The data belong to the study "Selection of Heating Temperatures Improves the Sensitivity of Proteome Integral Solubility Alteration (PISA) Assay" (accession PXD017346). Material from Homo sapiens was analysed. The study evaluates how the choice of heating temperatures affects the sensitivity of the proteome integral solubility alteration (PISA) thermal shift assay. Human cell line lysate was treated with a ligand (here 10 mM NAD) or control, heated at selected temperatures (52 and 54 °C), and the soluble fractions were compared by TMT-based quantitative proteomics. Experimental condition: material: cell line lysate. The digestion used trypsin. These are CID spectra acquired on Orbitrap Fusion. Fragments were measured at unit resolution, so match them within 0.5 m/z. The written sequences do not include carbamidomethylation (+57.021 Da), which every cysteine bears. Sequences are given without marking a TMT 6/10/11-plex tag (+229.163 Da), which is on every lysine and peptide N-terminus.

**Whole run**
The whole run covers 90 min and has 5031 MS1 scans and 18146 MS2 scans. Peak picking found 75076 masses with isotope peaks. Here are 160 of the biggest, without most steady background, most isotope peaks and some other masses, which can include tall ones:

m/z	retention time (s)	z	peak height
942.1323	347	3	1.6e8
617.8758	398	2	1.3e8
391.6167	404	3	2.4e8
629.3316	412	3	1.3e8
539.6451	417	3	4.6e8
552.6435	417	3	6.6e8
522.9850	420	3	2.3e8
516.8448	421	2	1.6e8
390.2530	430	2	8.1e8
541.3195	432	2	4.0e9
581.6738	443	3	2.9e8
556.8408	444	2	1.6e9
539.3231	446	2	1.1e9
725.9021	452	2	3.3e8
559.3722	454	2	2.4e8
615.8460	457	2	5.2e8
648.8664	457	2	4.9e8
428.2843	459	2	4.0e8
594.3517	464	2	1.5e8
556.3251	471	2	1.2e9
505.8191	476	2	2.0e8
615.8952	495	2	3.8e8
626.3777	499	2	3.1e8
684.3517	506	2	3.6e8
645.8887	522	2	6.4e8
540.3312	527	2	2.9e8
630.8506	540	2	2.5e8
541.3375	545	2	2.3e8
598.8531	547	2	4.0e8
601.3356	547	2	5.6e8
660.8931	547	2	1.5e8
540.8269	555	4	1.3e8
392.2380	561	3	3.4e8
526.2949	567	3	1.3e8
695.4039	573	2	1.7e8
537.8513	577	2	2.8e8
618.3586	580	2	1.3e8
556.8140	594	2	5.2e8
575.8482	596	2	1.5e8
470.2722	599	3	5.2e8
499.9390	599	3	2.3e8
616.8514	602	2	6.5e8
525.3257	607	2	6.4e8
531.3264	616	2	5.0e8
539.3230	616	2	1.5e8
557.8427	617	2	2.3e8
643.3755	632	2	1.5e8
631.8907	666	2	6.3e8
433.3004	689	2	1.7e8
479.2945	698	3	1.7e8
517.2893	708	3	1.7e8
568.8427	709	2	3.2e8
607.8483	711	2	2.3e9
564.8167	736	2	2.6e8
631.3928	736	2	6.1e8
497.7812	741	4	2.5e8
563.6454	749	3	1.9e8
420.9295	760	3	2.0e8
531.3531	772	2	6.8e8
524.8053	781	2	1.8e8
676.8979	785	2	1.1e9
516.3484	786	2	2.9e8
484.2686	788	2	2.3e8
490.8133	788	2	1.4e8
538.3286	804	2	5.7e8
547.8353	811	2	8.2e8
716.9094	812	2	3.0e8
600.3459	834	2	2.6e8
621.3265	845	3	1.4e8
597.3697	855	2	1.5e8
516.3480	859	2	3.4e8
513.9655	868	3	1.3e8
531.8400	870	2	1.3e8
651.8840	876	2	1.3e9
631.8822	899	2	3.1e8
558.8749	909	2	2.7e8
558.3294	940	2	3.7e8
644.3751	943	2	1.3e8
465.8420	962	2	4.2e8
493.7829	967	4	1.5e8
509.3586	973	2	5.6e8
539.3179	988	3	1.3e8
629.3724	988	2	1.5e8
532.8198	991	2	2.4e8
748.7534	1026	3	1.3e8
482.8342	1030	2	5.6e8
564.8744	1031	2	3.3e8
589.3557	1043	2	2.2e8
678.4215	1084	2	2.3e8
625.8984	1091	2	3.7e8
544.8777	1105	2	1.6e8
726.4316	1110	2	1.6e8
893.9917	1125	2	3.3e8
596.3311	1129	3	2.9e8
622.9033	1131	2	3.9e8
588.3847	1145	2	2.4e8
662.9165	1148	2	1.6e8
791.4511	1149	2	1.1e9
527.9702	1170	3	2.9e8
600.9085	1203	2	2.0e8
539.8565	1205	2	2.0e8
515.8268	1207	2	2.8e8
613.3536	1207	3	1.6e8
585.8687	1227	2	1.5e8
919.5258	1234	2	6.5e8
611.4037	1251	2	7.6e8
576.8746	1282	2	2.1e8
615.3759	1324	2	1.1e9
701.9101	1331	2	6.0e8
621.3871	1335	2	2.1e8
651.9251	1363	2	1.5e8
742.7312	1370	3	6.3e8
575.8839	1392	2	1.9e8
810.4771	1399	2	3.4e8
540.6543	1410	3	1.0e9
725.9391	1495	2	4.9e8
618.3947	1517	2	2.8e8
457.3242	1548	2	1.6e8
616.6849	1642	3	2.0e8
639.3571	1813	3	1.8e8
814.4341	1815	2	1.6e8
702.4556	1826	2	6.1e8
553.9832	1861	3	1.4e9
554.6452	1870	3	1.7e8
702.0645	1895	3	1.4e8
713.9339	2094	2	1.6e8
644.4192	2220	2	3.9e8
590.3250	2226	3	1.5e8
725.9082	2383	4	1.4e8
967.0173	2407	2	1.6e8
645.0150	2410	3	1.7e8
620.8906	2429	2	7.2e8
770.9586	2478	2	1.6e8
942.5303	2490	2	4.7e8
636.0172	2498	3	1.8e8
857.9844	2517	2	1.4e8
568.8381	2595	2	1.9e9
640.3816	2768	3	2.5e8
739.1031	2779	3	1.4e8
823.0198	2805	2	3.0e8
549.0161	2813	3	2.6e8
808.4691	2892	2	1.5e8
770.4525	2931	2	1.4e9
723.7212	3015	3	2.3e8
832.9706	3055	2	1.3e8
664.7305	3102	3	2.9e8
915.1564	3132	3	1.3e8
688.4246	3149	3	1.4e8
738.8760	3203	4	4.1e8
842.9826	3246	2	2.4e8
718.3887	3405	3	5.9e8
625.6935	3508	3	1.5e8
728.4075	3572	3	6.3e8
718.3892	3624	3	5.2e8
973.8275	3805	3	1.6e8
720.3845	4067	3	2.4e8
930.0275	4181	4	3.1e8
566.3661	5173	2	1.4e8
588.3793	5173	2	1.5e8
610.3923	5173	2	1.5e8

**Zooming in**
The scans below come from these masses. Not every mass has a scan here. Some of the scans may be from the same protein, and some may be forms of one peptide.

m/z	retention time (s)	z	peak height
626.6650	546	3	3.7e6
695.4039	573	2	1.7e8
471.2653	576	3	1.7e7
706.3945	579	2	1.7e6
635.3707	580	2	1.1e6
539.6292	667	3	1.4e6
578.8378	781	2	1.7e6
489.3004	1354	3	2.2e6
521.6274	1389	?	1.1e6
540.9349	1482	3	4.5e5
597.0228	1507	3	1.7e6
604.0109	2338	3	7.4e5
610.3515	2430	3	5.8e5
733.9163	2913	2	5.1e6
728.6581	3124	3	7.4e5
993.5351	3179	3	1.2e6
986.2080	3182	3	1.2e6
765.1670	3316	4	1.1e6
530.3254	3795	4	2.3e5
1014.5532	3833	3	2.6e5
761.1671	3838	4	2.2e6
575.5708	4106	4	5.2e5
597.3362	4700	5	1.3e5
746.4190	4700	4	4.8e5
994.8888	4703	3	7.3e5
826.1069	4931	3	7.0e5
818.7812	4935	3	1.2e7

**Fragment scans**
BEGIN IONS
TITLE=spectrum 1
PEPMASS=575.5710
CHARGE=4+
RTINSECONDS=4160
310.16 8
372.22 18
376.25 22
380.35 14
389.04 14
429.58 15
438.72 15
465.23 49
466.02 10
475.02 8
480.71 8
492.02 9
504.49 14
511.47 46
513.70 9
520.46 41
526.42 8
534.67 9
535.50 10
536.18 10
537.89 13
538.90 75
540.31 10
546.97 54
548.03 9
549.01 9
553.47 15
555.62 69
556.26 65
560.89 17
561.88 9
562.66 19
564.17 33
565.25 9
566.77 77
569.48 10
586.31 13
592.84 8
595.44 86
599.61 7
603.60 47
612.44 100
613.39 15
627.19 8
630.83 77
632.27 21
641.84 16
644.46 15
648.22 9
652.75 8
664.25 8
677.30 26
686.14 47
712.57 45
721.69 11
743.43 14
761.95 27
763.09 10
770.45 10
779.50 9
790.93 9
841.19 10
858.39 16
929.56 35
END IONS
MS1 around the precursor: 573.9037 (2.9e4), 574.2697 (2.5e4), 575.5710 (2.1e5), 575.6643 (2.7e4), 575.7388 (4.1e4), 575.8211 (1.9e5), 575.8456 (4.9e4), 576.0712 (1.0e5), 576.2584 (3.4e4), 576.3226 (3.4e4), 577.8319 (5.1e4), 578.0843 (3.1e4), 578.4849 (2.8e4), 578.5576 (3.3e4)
First choice: VLSDVDAFIAYVGTDQK (99%)
Assigned peaks:
376.25,y(1)
504.49,y(2)
520.46,y(7)²⁺
555.62,y(8)²⁺
612.44,y(9)²⁺
686.14,y(10)²⁺
721.69,y(11)²⁺
644.46,b(4)
743.43,b(5)
538.90,b(8)²⁺
595.44,b(9)²⁺
630.83,b(10)²⁺
712.57,b(11)²⁺
761.95,b(12)²⁺
841.19,b(14)²⁺
858.39,b(6) or y(6)-H2O
929.56,b(7) or y(15)²⁺

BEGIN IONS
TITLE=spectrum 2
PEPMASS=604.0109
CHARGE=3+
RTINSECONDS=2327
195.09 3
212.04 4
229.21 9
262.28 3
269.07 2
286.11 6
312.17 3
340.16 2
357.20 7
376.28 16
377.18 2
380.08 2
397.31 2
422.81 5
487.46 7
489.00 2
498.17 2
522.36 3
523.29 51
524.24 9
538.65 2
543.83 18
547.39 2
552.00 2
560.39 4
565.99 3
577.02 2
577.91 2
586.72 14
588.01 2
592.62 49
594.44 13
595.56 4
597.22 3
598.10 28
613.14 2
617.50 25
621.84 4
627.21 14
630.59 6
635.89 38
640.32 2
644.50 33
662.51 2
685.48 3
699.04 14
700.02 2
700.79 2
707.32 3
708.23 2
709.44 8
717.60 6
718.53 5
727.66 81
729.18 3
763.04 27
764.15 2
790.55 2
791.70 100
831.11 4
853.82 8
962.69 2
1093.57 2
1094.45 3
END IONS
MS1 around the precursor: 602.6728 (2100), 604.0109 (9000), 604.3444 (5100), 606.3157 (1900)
First choice: unassigned

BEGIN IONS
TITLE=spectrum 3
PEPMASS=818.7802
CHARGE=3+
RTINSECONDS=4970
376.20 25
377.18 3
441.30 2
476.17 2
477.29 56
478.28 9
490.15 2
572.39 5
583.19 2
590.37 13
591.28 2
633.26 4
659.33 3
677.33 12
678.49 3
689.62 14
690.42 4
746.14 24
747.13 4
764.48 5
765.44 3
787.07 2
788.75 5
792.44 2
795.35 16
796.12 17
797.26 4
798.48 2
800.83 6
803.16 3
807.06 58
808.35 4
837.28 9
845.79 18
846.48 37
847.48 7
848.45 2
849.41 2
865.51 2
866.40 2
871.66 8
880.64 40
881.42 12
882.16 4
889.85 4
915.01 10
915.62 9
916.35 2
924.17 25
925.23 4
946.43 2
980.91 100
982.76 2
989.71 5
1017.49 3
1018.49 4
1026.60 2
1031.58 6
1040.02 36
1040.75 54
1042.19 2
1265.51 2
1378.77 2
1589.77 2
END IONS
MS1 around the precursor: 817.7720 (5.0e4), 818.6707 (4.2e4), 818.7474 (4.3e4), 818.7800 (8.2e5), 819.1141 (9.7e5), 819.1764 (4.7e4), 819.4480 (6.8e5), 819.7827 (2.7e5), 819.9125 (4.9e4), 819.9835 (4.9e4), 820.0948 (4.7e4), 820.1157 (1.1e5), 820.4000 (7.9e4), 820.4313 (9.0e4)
First choice: EMSCIAEDVIIVTSSLTK (90%)
Assigned peaks:
376.20,y(1)
477.29,y(2)
590.37,y(3)
677.33,y(4)
764.48,y(5)
865.51,y(6)
803.16,y(13)²⁺
490.15,b(2)
689.62,b(10)²⁺
746.14,b(11)²⁺
1589.77,b(12)
795.35,b(12)²⁺
845.79,b(13)²⁺
989.71,b(16)²⁺
1040.02,b(17)²⁺
572.39,y(3)-H2O
659.33,y(4)-H2O
946.43,y(7)-H2O
880.64,b(14)-H2O²⁺
924.17,b(15)-H2O²⁺
980.91,b(16)-H2O²⁺
837.28,b(13)-H2O²⁺ or b(13)-NH3²⁺
377.18,y(1) iso1
478.28,y(2) iso1
591.28,y(3) iso1
678.49,y(4) iso1
765.44,y(5) iso1

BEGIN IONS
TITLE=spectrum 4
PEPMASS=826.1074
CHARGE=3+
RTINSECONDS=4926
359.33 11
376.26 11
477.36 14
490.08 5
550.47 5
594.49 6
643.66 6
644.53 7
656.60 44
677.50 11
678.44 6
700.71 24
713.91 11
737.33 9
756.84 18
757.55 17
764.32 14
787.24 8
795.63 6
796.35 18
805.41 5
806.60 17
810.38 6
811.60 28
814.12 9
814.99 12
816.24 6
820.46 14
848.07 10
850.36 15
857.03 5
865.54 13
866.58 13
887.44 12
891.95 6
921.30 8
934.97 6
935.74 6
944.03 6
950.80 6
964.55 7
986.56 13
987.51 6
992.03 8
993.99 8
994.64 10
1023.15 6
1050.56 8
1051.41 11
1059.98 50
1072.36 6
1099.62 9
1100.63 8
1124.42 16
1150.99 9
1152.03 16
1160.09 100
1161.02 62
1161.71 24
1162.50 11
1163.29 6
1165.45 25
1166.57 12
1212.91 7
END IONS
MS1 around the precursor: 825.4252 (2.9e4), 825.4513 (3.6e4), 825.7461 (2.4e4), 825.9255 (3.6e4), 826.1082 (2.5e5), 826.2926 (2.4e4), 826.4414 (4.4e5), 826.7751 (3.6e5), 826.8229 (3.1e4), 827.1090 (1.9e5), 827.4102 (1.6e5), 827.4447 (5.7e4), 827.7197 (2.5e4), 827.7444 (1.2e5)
First choice: unassigned

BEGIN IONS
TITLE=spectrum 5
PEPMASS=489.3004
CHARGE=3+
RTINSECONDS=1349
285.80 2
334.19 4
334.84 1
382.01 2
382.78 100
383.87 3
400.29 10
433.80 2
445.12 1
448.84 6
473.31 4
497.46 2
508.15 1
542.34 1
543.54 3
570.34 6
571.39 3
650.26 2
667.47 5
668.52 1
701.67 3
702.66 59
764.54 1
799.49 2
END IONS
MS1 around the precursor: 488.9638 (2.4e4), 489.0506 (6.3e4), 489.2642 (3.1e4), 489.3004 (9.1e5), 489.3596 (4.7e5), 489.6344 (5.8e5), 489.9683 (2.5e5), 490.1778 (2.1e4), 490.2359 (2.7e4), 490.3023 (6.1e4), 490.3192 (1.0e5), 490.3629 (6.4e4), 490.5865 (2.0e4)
First choice: VEIMPPPPK (90%)
Assigned peaks:
473.31,y(2)
570.34,y(3)
667.47,y(4)
334.19,y(4)²⁺
764.54,y(5)
382.78,y(5)²⁺
799.49,b(5)
400.29,b(5)²⁺
543.54,a(3)
668.52,y(4) iso1

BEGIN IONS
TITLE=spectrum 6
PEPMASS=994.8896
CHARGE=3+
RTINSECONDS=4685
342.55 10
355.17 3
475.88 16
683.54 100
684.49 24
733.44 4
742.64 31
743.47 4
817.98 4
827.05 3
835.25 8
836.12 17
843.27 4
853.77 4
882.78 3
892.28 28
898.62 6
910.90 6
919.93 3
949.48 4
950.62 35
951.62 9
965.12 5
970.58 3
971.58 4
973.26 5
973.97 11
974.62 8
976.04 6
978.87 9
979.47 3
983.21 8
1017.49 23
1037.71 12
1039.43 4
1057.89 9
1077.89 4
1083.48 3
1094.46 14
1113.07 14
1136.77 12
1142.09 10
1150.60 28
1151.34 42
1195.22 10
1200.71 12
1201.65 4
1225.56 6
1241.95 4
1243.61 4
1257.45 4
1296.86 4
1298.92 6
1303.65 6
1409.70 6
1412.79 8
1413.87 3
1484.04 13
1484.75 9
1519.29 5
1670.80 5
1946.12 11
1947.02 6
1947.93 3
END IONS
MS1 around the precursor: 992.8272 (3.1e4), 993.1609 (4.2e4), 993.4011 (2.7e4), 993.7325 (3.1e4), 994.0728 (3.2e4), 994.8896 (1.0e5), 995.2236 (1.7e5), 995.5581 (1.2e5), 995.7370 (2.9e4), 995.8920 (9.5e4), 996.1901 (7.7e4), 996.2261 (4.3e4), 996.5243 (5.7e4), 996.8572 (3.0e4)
First choice: VDVLNQVDWNAWLYSPGLPPIK (90%)
Assigned peaks:
683.54,y(4)
342.55,y(4)²⁺
853.77,y(6)
950.62,y(7)
475.88,y(7)²⁺
1037.71,y(8)
1200.71,y(9)
843.27,y(13)²⁺
898.62,b(6)
1298.92,b(9)
1412.79,b(10)
1484.04,b(11)
742.64,b(11)²⁺
892.28,b(13)²⁺
1946.12,b(14)
973.97,b(14)²⁺
1017.49,b(15)²⁺
1094.46,b(17)²⁺
1150.60,b(18)²⁺
1296.86,y(10)-NH3
733.44,b(11)-H2O²⁺
1142.09,b(18)-H2O²⁺ or b(18)-NH3²⁺
684.49,y(4) iso1
951.62,y(7) iso1
1201.65,y(9) iso1
1413.87,b(10) iso1
1947.02,b(14) iso1

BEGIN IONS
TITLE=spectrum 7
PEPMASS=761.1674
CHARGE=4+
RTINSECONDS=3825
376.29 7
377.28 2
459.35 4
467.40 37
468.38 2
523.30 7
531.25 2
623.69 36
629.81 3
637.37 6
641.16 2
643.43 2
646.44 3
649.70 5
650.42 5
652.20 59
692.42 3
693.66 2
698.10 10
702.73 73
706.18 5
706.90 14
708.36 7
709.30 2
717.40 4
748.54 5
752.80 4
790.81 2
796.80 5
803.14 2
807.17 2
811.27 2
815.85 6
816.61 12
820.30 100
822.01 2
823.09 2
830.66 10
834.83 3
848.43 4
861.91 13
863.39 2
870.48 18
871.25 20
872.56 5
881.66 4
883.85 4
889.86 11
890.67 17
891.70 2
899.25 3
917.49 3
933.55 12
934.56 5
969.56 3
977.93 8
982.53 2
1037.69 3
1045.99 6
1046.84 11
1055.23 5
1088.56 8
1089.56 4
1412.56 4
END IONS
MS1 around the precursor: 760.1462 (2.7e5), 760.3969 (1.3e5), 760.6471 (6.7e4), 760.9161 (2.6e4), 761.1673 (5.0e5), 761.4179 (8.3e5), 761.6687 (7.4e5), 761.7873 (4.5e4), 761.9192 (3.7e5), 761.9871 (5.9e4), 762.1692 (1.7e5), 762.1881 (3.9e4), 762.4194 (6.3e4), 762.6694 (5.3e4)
First choice: MENILSGNPLLNLTGPSQPQANFK (99%)
Assigned peaks:
376.29,y(1)
523.30,y(2)
637.37,y(3)
708.36,y(4)
933.55,y(6)
467.40,y(6)²⁺
531.25,y(7)²⁺
623.69,y(9)²⁺
652.20,y(10)²⁺
702.73,y(11)²⁺
815.85,y(13)²⁺
872.56,y(14)²⁺
717.40,b(4)
917.49,b(6)
1088.56,b(8)
820.30,b(13)²⁺
870.48,b(14)²⁺
1055.23,b(18)²⁺
861.91,b(14)-H2O²⁺ or b(14)-NH3²⁺
377.28,y(1) iso1
709.30,y(4) iso1
934.56,y(6) iso1
1089.56,b(8) iso1

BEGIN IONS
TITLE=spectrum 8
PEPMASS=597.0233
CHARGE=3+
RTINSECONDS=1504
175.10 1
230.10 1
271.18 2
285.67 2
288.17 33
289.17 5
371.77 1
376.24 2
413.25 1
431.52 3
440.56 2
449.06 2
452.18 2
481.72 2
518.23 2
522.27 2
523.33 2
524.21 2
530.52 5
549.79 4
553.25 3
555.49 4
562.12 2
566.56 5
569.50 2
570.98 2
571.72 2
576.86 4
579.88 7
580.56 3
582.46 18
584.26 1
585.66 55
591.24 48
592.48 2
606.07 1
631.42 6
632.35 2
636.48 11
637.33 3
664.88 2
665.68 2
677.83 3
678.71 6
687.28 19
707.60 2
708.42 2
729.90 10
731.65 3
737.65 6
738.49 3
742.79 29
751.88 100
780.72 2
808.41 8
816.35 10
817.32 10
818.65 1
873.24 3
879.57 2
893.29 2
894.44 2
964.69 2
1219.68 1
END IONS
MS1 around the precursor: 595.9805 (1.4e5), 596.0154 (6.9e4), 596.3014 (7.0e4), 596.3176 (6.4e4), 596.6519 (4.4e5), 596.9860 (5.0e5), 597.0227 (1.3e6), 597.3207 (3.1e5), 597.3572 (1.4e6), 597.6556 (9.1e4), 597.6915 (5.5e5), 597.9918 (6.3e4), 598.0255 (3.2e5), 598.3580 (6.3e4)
First choice: ALRPGTAYVLTELR (99%)
Assigned peaks:
288.17,y(2)
631.42,y(5)
1219.68,y(11)
449.06,b(7)²⁺
530.52,b(8)²⁺
579.88,b(9)²⁺
636.48,b(10)²⁺
687.28,b(11)²⁺
751.88,b(12)²⁺
271.18,y(2)-NH3
742.79,b(12)-H2O²⁺ or b(12)-NH3²⁺
808.41,b(6)-NH3 or b(13)²⁺
591.24,prec-H2O³⁺
632.35,y(5) iso1

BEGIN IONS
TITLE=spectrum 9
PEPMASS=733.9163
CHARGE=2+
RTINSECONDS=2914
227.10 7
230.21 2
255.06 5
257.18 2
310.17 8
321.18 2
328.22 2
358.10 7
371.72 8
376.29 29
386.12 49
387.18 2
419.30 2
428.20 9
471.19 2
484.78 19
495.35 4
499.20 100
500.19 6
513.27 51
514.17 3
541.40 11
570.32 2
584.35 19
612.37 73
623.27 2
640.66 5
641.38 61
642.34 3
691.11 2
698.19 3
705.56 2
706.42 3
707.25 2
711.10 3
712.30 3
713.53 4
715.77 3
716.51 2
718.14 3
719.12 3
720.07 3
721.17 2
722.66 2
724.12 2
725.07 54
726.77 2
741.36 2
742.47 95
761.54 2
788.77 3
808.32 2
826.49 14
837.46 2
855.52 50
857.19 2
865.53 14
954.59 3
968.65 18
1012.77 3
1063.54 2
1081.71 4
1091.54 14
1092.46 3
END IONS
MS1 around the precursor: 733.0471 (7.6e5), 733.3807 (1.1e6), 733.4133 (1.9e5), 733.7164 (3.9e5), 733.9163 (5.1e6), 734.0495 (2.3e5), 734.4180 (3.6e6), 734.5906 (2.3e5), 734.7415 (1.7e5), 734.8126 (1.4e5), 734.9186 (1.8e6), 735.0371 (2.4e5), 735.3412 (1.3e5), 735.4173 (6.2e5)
First choice: RPEIGGELGGPR (70%)
Assigned peaks:
499.20,y(5)
742.47,y(8)
371.72,y(8)²⁺
855.52,y(9)
428.20,y(9)²⁺
612.37,b(3)
968.65,b(7)
484.78,b(7)²⁺
837.46,y(9)-H2O
584.35,a(3)
386.12,y(4) or b(1)
541.40,y(11)²⁺ or b(8)²⁺
725.07,prec-H2O²⁺
500.19,y(5) iso1

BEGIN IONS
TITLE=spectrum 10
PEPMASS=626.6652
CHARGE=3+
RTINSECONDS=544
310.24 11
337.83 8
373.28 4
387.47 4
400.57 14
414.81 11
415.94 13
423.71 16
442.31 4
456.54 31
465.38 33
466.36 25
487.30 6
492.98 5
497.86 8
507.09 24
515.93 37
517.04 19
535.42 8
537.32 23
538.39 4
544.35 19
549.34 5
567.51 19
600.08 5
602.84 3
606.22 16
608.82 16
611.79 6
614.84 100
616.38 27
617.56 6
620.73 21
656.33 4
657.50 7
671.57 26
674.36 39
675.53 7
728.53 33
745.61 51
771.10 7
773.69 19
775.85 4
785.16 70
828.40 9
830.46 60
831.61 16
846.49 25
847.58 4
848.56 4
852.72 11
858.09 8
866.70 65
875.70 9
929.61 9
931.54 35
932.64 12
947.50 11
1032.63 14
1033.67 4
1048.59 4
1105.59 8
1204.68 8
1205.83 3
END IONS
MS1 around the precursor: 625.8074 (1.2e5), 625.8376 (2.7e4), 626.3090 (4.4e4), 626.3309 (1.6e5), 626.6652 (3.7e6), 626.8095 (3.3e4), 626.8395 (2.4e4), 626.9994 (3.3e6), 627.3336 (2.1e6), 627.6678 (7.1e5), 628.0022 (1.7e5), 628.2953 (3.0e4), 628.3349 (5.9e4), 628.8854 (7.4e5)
First choice: unidentified

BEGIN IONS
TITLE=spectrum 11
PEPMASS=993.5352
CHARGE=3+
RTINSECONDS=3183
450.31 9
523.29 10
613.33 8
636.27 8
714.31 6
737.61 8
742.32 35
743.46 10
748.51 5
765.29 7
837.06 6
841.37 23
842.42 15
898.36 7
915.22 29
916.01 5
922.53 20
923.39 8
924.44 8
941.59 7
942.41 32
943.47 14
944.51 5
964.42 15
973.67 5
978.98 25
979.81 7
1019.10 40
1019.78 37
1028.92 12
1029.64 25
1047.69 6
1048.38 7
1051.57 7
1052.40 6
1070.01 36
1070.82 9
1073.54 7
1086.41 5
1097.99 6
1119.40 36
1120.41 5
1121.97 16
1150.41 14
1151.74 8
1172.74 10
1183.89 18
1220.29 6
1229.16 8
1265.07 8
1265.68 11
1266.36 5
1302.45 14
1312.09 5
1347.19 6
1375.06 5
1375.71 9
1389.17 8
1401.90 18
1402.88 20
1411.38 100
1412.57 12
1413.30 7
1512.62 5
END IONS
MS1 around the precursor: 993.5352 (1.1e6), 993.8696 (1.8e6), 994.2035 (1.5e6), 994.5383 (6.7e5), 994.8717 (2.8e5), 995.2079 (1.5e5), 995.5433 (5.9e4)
First choice: GYYEVTPPTLVQTQVEGGATLFK plus a sodium ion in place of a proton (+21.982 Da), site not determined (90%)
Assigned peaks:
523.29,y(2)
636.27,y(3)
922.53,y(7)
1073.54,y(8)
765.29,y(12)²⁺
1019.10,y(17)²⁺
1070.01,y(18)²⁺
1119.40,y(19)²⁺
1183.89,y(20)²⁺
1265.07,y(21)²⁺
1347.19,y(22)²⁺
450.31,b(2)
613.33,b(3)
742.32,b(4)
841.37,b(5)
942.41,b(6)
1028.92,b(16)²⁺
1121.97,b(19)²⁺
1302.45,b(22)²⁺
714.31,a(4)
743.46,b(4) iso1
842.42,b(5) iso1
923.39,y(7) iso1
943.47,b(6) iso1

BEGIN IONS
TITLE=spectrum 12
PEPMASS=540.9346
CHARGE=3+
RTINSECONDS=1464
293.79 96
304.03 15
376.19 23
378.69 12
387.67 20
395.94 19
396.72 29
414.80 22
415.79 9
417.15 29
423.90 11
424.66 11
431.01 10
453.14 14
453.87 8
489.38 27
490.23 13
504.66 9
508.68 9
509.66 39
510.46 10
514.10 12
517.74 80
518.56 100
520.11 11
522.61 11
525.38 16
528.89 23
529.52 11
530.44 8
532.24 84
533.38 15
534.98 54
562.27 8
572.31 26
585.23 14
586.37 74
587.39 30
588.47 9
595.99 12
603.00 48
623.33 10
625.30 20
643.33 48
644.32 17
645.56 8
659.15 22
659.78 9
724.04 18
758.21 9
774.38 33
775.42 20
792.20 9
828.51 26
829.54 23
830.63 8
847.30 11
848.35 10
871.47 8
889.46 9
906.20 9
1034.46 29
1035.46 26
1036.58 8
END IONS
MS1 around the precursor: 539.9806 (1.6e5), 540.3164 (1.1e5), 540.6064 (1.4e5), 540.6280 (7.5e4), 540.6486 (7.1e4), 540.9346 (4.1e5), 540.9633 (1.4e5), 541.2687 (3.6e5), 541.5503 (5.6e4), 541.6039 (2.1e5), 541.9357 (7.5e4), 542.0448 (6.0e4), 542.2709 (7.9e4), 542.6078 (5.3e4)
First choice: no confident match

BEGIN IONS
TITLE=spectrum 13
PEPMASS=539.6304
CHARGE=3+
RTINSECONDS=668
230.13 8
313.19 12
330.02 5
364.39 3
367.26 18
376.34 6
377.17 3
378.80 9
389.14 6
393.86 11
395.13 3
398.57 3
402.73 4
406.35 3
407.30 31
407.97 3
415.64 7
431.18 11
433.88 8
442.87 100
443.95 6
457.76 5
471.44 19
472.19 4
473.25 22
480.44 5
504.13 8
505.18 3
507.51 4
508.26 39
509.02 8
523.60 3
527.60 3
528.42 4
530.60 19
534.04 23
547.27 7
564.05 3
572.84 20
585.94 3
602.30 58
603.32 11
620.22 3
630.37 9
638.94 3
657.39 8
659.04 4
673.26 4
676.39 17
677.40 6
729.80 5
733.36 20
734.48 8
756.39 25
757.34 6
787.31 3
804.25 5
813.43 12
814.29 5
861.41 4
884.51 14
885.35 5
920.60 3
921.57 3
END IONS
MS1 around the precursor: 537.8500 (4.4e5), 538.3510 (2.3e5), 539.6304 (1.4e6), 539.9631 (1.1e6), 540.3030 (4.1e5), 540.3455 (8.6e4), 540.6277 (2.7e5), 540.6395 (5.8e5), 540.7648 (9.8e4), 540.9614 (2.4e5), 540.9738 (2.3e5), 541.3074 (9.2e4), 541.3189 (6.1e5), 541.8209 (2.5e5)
First choice: STPAAVGAMED(-h2o)K (90%)
Assigned peaks:
376.34,y(1)
473.25,y(2)
602.30,y(3)
733.36,y(4)
367.26,y(4)²⁺
402.73,y(5)²⁺
861.41,y(6)
431.18,y(6)²⁺
657.39,b(5)
756.39,b(6)
378.80,b(6)²⁺
813.43,b(7)
407.30,b(7)²⁺
884.51,b(8)
442.87,b(8)²⁺
508.26,b(9)²⁺
572.84,b(10)²⁺
787.31,y(5)-NH3
433.88,b(8)-H2O²⁺
603.32,y(3) iso1
734.48,y(4) iso1
757.34,b(6) iso1
814.29,b(7) iso1
885.35,b(8) iso1

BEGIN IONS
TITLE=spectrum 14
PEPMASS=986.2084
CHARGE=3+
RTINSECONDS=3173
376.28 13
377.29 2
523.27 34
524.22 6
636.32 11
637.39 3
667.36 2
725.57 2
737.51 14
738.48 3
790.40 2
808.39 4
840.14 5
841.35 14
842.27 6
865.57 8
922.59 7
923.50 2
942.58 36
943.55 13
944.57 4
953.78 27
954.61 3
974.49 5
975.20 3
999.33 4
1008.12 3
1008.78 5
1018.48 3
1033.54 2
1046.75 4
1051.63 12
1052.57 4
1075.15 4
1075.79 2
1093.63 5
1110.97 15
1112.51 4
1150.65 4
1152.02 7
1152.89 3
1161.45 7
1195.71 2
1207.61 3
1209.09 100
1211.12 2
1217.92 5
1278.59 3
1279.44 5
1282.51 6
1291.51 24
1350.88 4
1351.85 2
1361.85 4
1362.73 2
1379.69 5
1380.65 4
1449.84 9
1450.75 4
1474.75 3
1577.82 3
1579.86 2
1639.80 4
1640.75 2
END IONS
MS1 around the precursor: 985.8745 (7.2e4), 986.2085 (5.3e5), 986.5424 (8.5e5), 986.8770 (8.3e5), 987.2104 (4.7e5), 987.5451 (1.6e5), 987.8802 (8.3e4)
Relative to scan 11, this peptide measures about 21.98 Da lighter. Shared peaks include scan 11's b(5), b(6), y(2), y(3) and y(7). Shifted by that mass, divided by the ion's charge: that scan's b(19)²⁺ to 1110.97, b(22)²⁺ to 1291.51, y(8) to 1051.63, y(17)²⁺ to 1008.12.
First choice: GYYEVTPPTLVQTQVEGGATLFK (99%)
Assigned peaks:
376.28,y(1)
523.27,y(2)
636.32,y(3)
737.51,y(4)
865.57,y(6)
922.59,y(7)
1051.63,y(8)
1150.65,y(9)
1008.12,y(17)²⁺
841.35,b(5)
942.58,b(6)
1350.88,b(10)
1449.84,b(11)
725.57,b(11)²⁺
1577.82,b(12)
840.14,b(13)²⁺
953.78,b(15)²⁺
1046.75,b(17)²⁺
1075.15,b(18)²⁺
1110.97,b(19)²⁺
1291.51,b(22)²⁺
1033.54,y(8)-H2O
1209.09,b(21)-H2O²⁺
377.29,y(1) iso1
524.22,y(2) iso1
637.39,y(3) iso1
738.48,y(4) iso1
842.27,b(5) iso1
923.50,y(7) iso1
943.55,b(6) iso1
1052.57,y(8) iso1
1351.85,b(10) iso1
1450.75,b(11) iso1

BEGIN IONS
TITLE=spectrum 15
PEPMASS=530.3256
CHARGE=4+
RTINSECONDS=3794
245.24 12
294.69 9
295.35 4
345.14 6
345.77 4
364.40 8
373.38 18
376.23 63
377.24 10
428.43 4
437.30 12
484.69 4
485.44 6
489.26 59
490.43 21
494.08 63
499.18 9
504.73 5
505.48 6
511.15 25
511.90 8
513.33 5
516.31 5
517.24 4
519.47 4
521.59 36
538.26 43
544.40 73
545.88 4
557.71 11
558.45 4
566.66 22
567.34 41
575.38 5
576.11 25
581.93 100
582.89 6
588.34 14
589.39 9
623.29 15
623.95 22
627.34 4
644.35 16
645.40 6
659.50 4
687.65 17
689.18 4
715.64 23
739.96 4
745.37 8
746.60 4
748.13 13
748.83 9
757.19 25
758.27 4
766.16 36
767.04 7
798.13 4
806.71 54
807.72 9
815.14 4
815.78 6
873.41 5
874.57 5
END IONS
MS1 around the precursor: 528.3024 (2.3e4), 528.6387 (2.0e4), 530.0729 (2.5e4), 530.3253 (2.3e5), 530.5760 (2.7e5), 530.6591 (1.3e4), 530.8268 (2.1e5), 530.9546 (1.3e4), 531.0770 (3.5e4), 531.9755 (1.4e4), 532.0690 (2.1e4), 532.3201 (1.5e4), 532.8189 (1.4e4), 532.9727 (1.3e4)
First choice: ITSLTQLTDNLTVLK (99%)
Assigned peaks:
376.23,y(1)
489.26,y(2)
245.24,y(2)²⁺
588.34,y(3)
294.69,y(3)²⁺
516.31,y(7)²⁺
567.34,y(8)²⁺
623.29,y(9)²⁺
687.65,y(10)²⁺
644.35,b(4)
745.37,b(5)
373.38,b(5)²⁺
873.41,b(6)
494.08,b(7)²⁺
544.40,b(8)²⁺
715.64,b(11)²⁺
766.16,b(12)²⁺
513.33,b(3)-H2O
806.71,b(13)-H2O²⁺
377.24,y(1) iso1
490.43,y(2) iso1
645.40,b(4) iso1

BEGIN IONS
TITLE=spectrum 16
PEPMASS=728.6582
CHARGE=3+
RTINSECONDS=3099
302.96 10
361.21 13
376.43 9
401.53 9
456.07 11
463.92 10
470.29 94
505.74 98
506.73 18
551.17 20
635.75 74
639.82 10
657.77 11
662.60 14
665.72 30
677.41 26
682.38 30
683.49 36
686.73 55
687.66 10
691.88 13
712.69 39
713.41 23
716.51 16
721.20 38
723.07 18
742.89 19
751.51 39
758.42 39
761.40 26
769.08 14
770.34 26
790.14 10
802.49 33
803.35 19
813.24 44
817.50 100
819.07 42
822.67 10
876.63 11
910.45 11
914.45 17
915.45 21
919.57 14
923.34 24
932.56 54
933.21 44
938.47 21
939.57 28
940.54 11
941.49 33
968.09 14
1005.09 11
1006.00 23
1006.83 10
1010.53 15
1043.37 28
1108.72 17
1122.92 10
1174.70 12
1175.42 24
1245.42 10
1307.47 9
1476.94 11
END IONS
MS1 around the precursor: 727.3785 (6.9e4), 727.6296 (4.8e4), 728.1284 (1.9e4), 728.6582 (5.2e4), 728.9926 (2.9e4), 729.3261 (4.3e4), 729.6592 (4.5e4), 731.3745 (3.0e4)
First choice: PSQMEHAMETMMFTFH (99%)
Assigned peaks:
302.96,y(2)
551.17,y(4)
682.38,y(5)
813.24,y(6)
914.45,y(7)
1043.37,y(8)
1174.70,y(9)
1245.42,y(10)
691.88,y(11)²⁺
802.49,b(5)
939.57,b(6)
470.29,b(6)²⁺
1010.53,b(7)
505.74,b(7)²⁺
635.75,b(9)²⁺
686.73,b(10)²⁺
817.50,b(12)²⁺
941.49,b(14)²⁺
677.41,b(10)-H2O²⁺
742.89,b(11)-H2O²⁺
932.56,b(14)-H2O²⁺
1006.00,b(15)-H2O²⁺
723.07,prec-H2O³⁺
803.35,b(5) iso1
940.54,b(6) iso1

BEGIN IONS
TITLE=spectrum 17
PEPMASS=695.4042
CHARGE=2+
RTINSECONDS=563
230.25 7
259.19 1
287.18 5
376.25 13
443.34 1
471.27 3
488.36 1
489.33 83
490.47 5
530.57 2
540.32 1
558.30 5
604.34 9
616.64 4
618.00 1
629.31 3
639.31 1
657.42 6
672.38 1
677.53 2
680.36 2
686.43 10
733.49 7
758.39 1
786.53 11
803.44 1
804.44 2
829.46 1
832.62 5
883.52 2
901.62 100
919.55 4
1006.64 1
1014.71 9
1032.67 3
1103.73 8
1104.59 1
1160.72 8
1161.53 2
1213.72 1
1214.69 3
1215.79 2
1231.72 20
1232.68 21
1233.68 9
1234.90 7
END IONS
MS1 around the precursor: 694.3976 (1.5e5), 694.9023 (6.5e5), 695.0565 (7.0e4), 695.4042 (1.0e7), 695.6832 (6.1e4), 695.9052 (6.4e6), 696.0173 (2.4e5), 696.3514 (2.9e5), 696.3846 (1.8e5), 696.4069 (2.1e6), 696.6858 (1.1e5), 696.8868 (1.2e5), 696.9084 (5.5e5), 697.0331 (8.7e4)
First choice: GPSSVEDIK (99%)
Assigned peaks:
376.25,y(1)
489.33,y(2)
604.34,y(3)
733.49,y(4)
832.62,y(5)
919.55,y(6)
1103.73,y(8)
287.18,b(1)
471.27,b(3)
558.30,b(4)
657.42,b(5)
786.53,b(6)
901.62,b(7)
1014.71,b(8)
629.31,a(5)
686.43,prec-H2O²⁺
490.47,y(2) iso1
1104.59,y(8) iso1

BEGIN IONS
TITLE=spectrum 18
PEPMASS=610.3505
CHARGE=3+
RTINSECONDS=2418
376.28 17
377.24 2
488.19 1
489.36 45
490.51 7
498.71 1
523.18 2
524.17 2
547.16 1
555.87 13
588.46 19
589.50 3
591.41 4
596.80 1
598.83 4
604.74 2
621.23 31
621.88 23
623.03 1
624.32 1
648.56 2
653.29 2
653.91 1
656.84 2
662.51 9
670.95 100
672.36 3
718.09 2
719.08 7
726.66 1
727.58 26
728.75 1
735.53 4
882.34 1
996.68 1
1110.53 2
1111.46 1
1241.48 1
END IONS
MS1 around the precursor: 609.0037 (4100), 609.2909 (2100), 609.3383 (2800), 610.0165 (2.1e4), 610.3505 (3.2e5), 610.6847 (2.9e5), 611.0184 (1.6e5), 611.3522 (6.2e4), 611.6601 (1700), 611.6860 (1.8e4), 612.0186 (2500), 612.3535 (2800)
First choice: TQYIFNNMVLK (99%)
Assigned peaks:
376.28,y(1)
489.36,y(2)
588.46,y(3)
735.53,b(4)
1110.53,b(7)
555.87,b(7)²⁺
621.23,b(8)²⁺
670.95,b(9)²⁺
727.58,b(10)²⁺
377.24,y(1) iso1
490.51,y(2) iso1
589.50,y(3) iso1
1111.46,b(7) iso1

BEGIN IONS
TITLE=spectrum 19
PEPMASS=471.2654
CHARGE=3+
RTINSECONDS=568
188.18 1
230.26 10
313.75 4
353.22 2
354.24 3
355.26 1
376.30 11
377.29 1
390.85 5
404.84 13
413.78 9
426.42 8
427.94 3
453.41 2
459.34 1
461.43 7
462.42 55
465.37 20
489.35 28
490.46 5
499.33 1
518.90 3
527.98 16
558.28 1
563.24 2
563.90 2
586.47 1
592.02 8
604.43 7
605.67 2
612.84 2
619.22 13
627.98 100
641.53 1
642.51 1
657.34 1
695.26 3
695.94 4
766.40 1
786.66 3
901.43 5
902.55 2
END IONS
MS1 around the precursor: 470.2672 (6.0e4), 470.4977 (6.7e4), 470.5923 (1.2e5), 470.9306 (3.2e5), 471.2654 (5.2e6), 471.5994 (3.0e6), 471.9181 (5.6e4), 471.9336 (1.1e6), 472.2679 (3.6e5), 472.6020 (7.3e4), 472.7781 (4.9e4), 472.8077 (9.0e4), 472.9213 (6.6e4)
Relative to scan 17, this peptide measures about 21.98 Da heavier. Shared peaks include that scan's y(1), y(2) and y(3).
First choice: GPSSVEDIK plus a sodium ion in place of a proton (+21.982 Da), site not determined (90%)
Assigned peaks:
376.30,y(1)
489.35,y(2)
604.43,y(3)
427.94,y(5)²⁺
563.24,y(8)²⁺
404.84,b(6)²⁺
462.42,b(7)²⁺
518.90,b(8)²⁺
465.37,prec-H2O³⁺
377.29,y(1) iso1
490.46,y(2) iso1

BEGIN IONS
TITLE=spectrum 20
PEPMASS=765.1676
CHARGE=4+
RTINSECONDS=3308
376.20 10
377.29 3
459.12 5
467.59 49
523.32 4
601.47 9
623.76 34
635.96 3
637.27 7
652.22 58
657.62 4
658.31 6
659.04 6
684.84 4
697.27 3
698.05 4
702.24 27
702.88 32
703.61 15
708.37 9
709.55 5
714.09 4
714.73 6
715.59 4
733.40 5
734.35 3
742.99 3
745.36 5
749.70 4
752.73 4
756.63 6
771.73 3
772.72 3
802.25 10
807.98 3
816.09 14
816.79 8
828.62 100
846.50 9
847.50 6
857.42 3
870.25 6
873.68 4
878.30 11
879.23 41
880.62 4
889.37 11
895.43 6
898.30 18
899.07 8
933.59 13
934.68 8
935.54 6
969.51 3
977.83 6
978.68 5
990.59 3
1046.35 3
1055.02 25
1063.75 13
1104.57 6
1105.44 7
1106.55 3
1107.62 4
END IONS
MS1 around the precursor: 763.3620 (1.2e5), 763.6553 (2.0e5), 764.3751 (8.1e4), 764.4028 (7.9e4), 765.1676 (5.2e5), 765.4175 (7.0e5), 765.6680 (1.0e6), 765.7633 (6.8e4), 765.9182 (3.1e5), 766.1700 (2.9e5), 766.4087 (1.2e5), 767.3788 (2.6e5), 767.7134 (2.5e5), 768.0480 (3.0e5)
Compared with scan 7, the neutral mass is about 16.00 Da heavier. The peaks in common include that scan's y(1), y(2), y(3), y(4), y(9)²⁺, y(10)²⁺, y(11)²⁺ and y(13)²⁺. Shifted by that mass, divided by the ion's charge: that scan's b(4) to 733.40, b(8) to 1104.57, b(14)²⁺ to 878.30.
First choice: M(ox)ENILSGNPLLNLTGPSQPQANFK (99%)
Assigned peaks:
376.20,y(1)
523.32,y(2)
637.27,y(3)
708.37,y(4)
623.76,y(9)²⁺
652.22,y(10)²⁺
702.24,y(11)²⁺
816.09,y(13)²⁺
733.40,b(4)
846.50,b(5)
990.59,b(7)
1104.57,b(8)
601.47,b(9)²⁺
878.30,b(14)²⁺
898.30,b(15)-H2O²⁺
467.59,y(6)²⁺ or b(6)²⁺
933.59,y(6) or b(6)
709.55,y(4) iso1
847.50,b(5) iso1

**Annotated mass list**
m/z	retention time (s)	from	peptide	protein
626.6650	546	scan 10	unlabelled	-
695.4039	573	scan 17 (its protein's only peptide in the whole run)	GPSSVEDIK	NPM1 (rests on one peptide)
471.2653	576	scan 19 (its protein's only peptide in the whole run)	GPSSVEDIK with a sodium ion in place of a proton (+21.982 Da) (unlocalised)	NPM1 (rests on one peptide)
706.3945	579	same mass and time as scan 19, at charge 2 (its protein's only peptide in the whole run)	GPSSVEDIK, carrying a sodium ion in place of a proton (+21.982 Da) at an undetermined site	NPM1 (rests on one peptide)
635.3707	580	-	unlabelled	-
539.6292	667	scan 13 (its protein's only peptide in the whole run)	STPAAVGAMED(-h2o)K	TES (rests on one peptide)
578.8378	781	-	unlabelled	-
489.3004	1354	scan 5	VEIMPPPPK	-
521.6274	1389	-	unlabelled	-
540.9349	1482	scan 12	unlabelled	-
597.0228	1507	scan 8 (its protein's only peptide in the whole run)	ALRPGTAYVLTELR	CTC1 (rests on one peptide)
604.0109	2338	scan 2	unlabelled	-
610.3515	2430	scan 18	TQYIFNNMVLK	MAN2A1
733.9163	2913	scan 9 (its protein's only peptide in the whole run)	RPEIGGELGGPR (uncertain)	SLC8A1, if the peptide is right (rests on one peptide)
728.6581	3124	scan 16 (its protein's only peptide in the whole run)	PSQMEHAMETMMFTFH	S100A10 (rests on one peptide)
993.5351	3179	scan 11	GYYEVTPPTLVQTQVEGGATLFK plus a sodium ion in place of a proton (+21.982 Da), site not determined	NARS1
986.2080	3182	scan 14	GYYEVTPPTLVQTQVEGGATLFK	NARS1
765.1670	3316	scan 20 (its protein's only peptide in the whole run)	M(ox)ENILSGNPLLNLTGPSQPQANFK	CWC15 (rests on one peptide)
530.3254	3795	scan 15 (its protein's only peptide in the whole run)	ITSLTQLTDNLTVLK	TRIM32 (rests on one peptide)
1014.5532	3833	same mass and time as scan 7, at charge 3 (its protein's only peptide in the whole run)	MENILSGNPLLNLTGPSQPQANFK	CWC15 (rests on one peptide)
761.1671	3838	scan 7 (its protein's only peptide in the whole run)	MENILSGNPLLNLTGPSQPQANFK	CWC15 (rests on one peptide)
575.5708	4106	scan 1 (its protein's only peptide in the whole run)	VLSDVDAFIAYVGTDQK	XPO5 (rests on one peptide)
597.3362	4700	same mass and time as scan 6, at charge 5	VDVLNQVDWNAWLYSPGLPPIK	LTA4H
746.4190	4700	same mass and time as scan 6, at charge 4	VDVLNQVDWNAWLYSPGLPPIK	LTA4H
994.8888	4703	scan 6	VDVLNQVDWNAWLYSPGLPPIK	LTA4H
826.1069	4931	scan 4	unlabelled	-
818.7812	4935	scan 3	EMSCIAEDVIIVTSSLTK	COPG1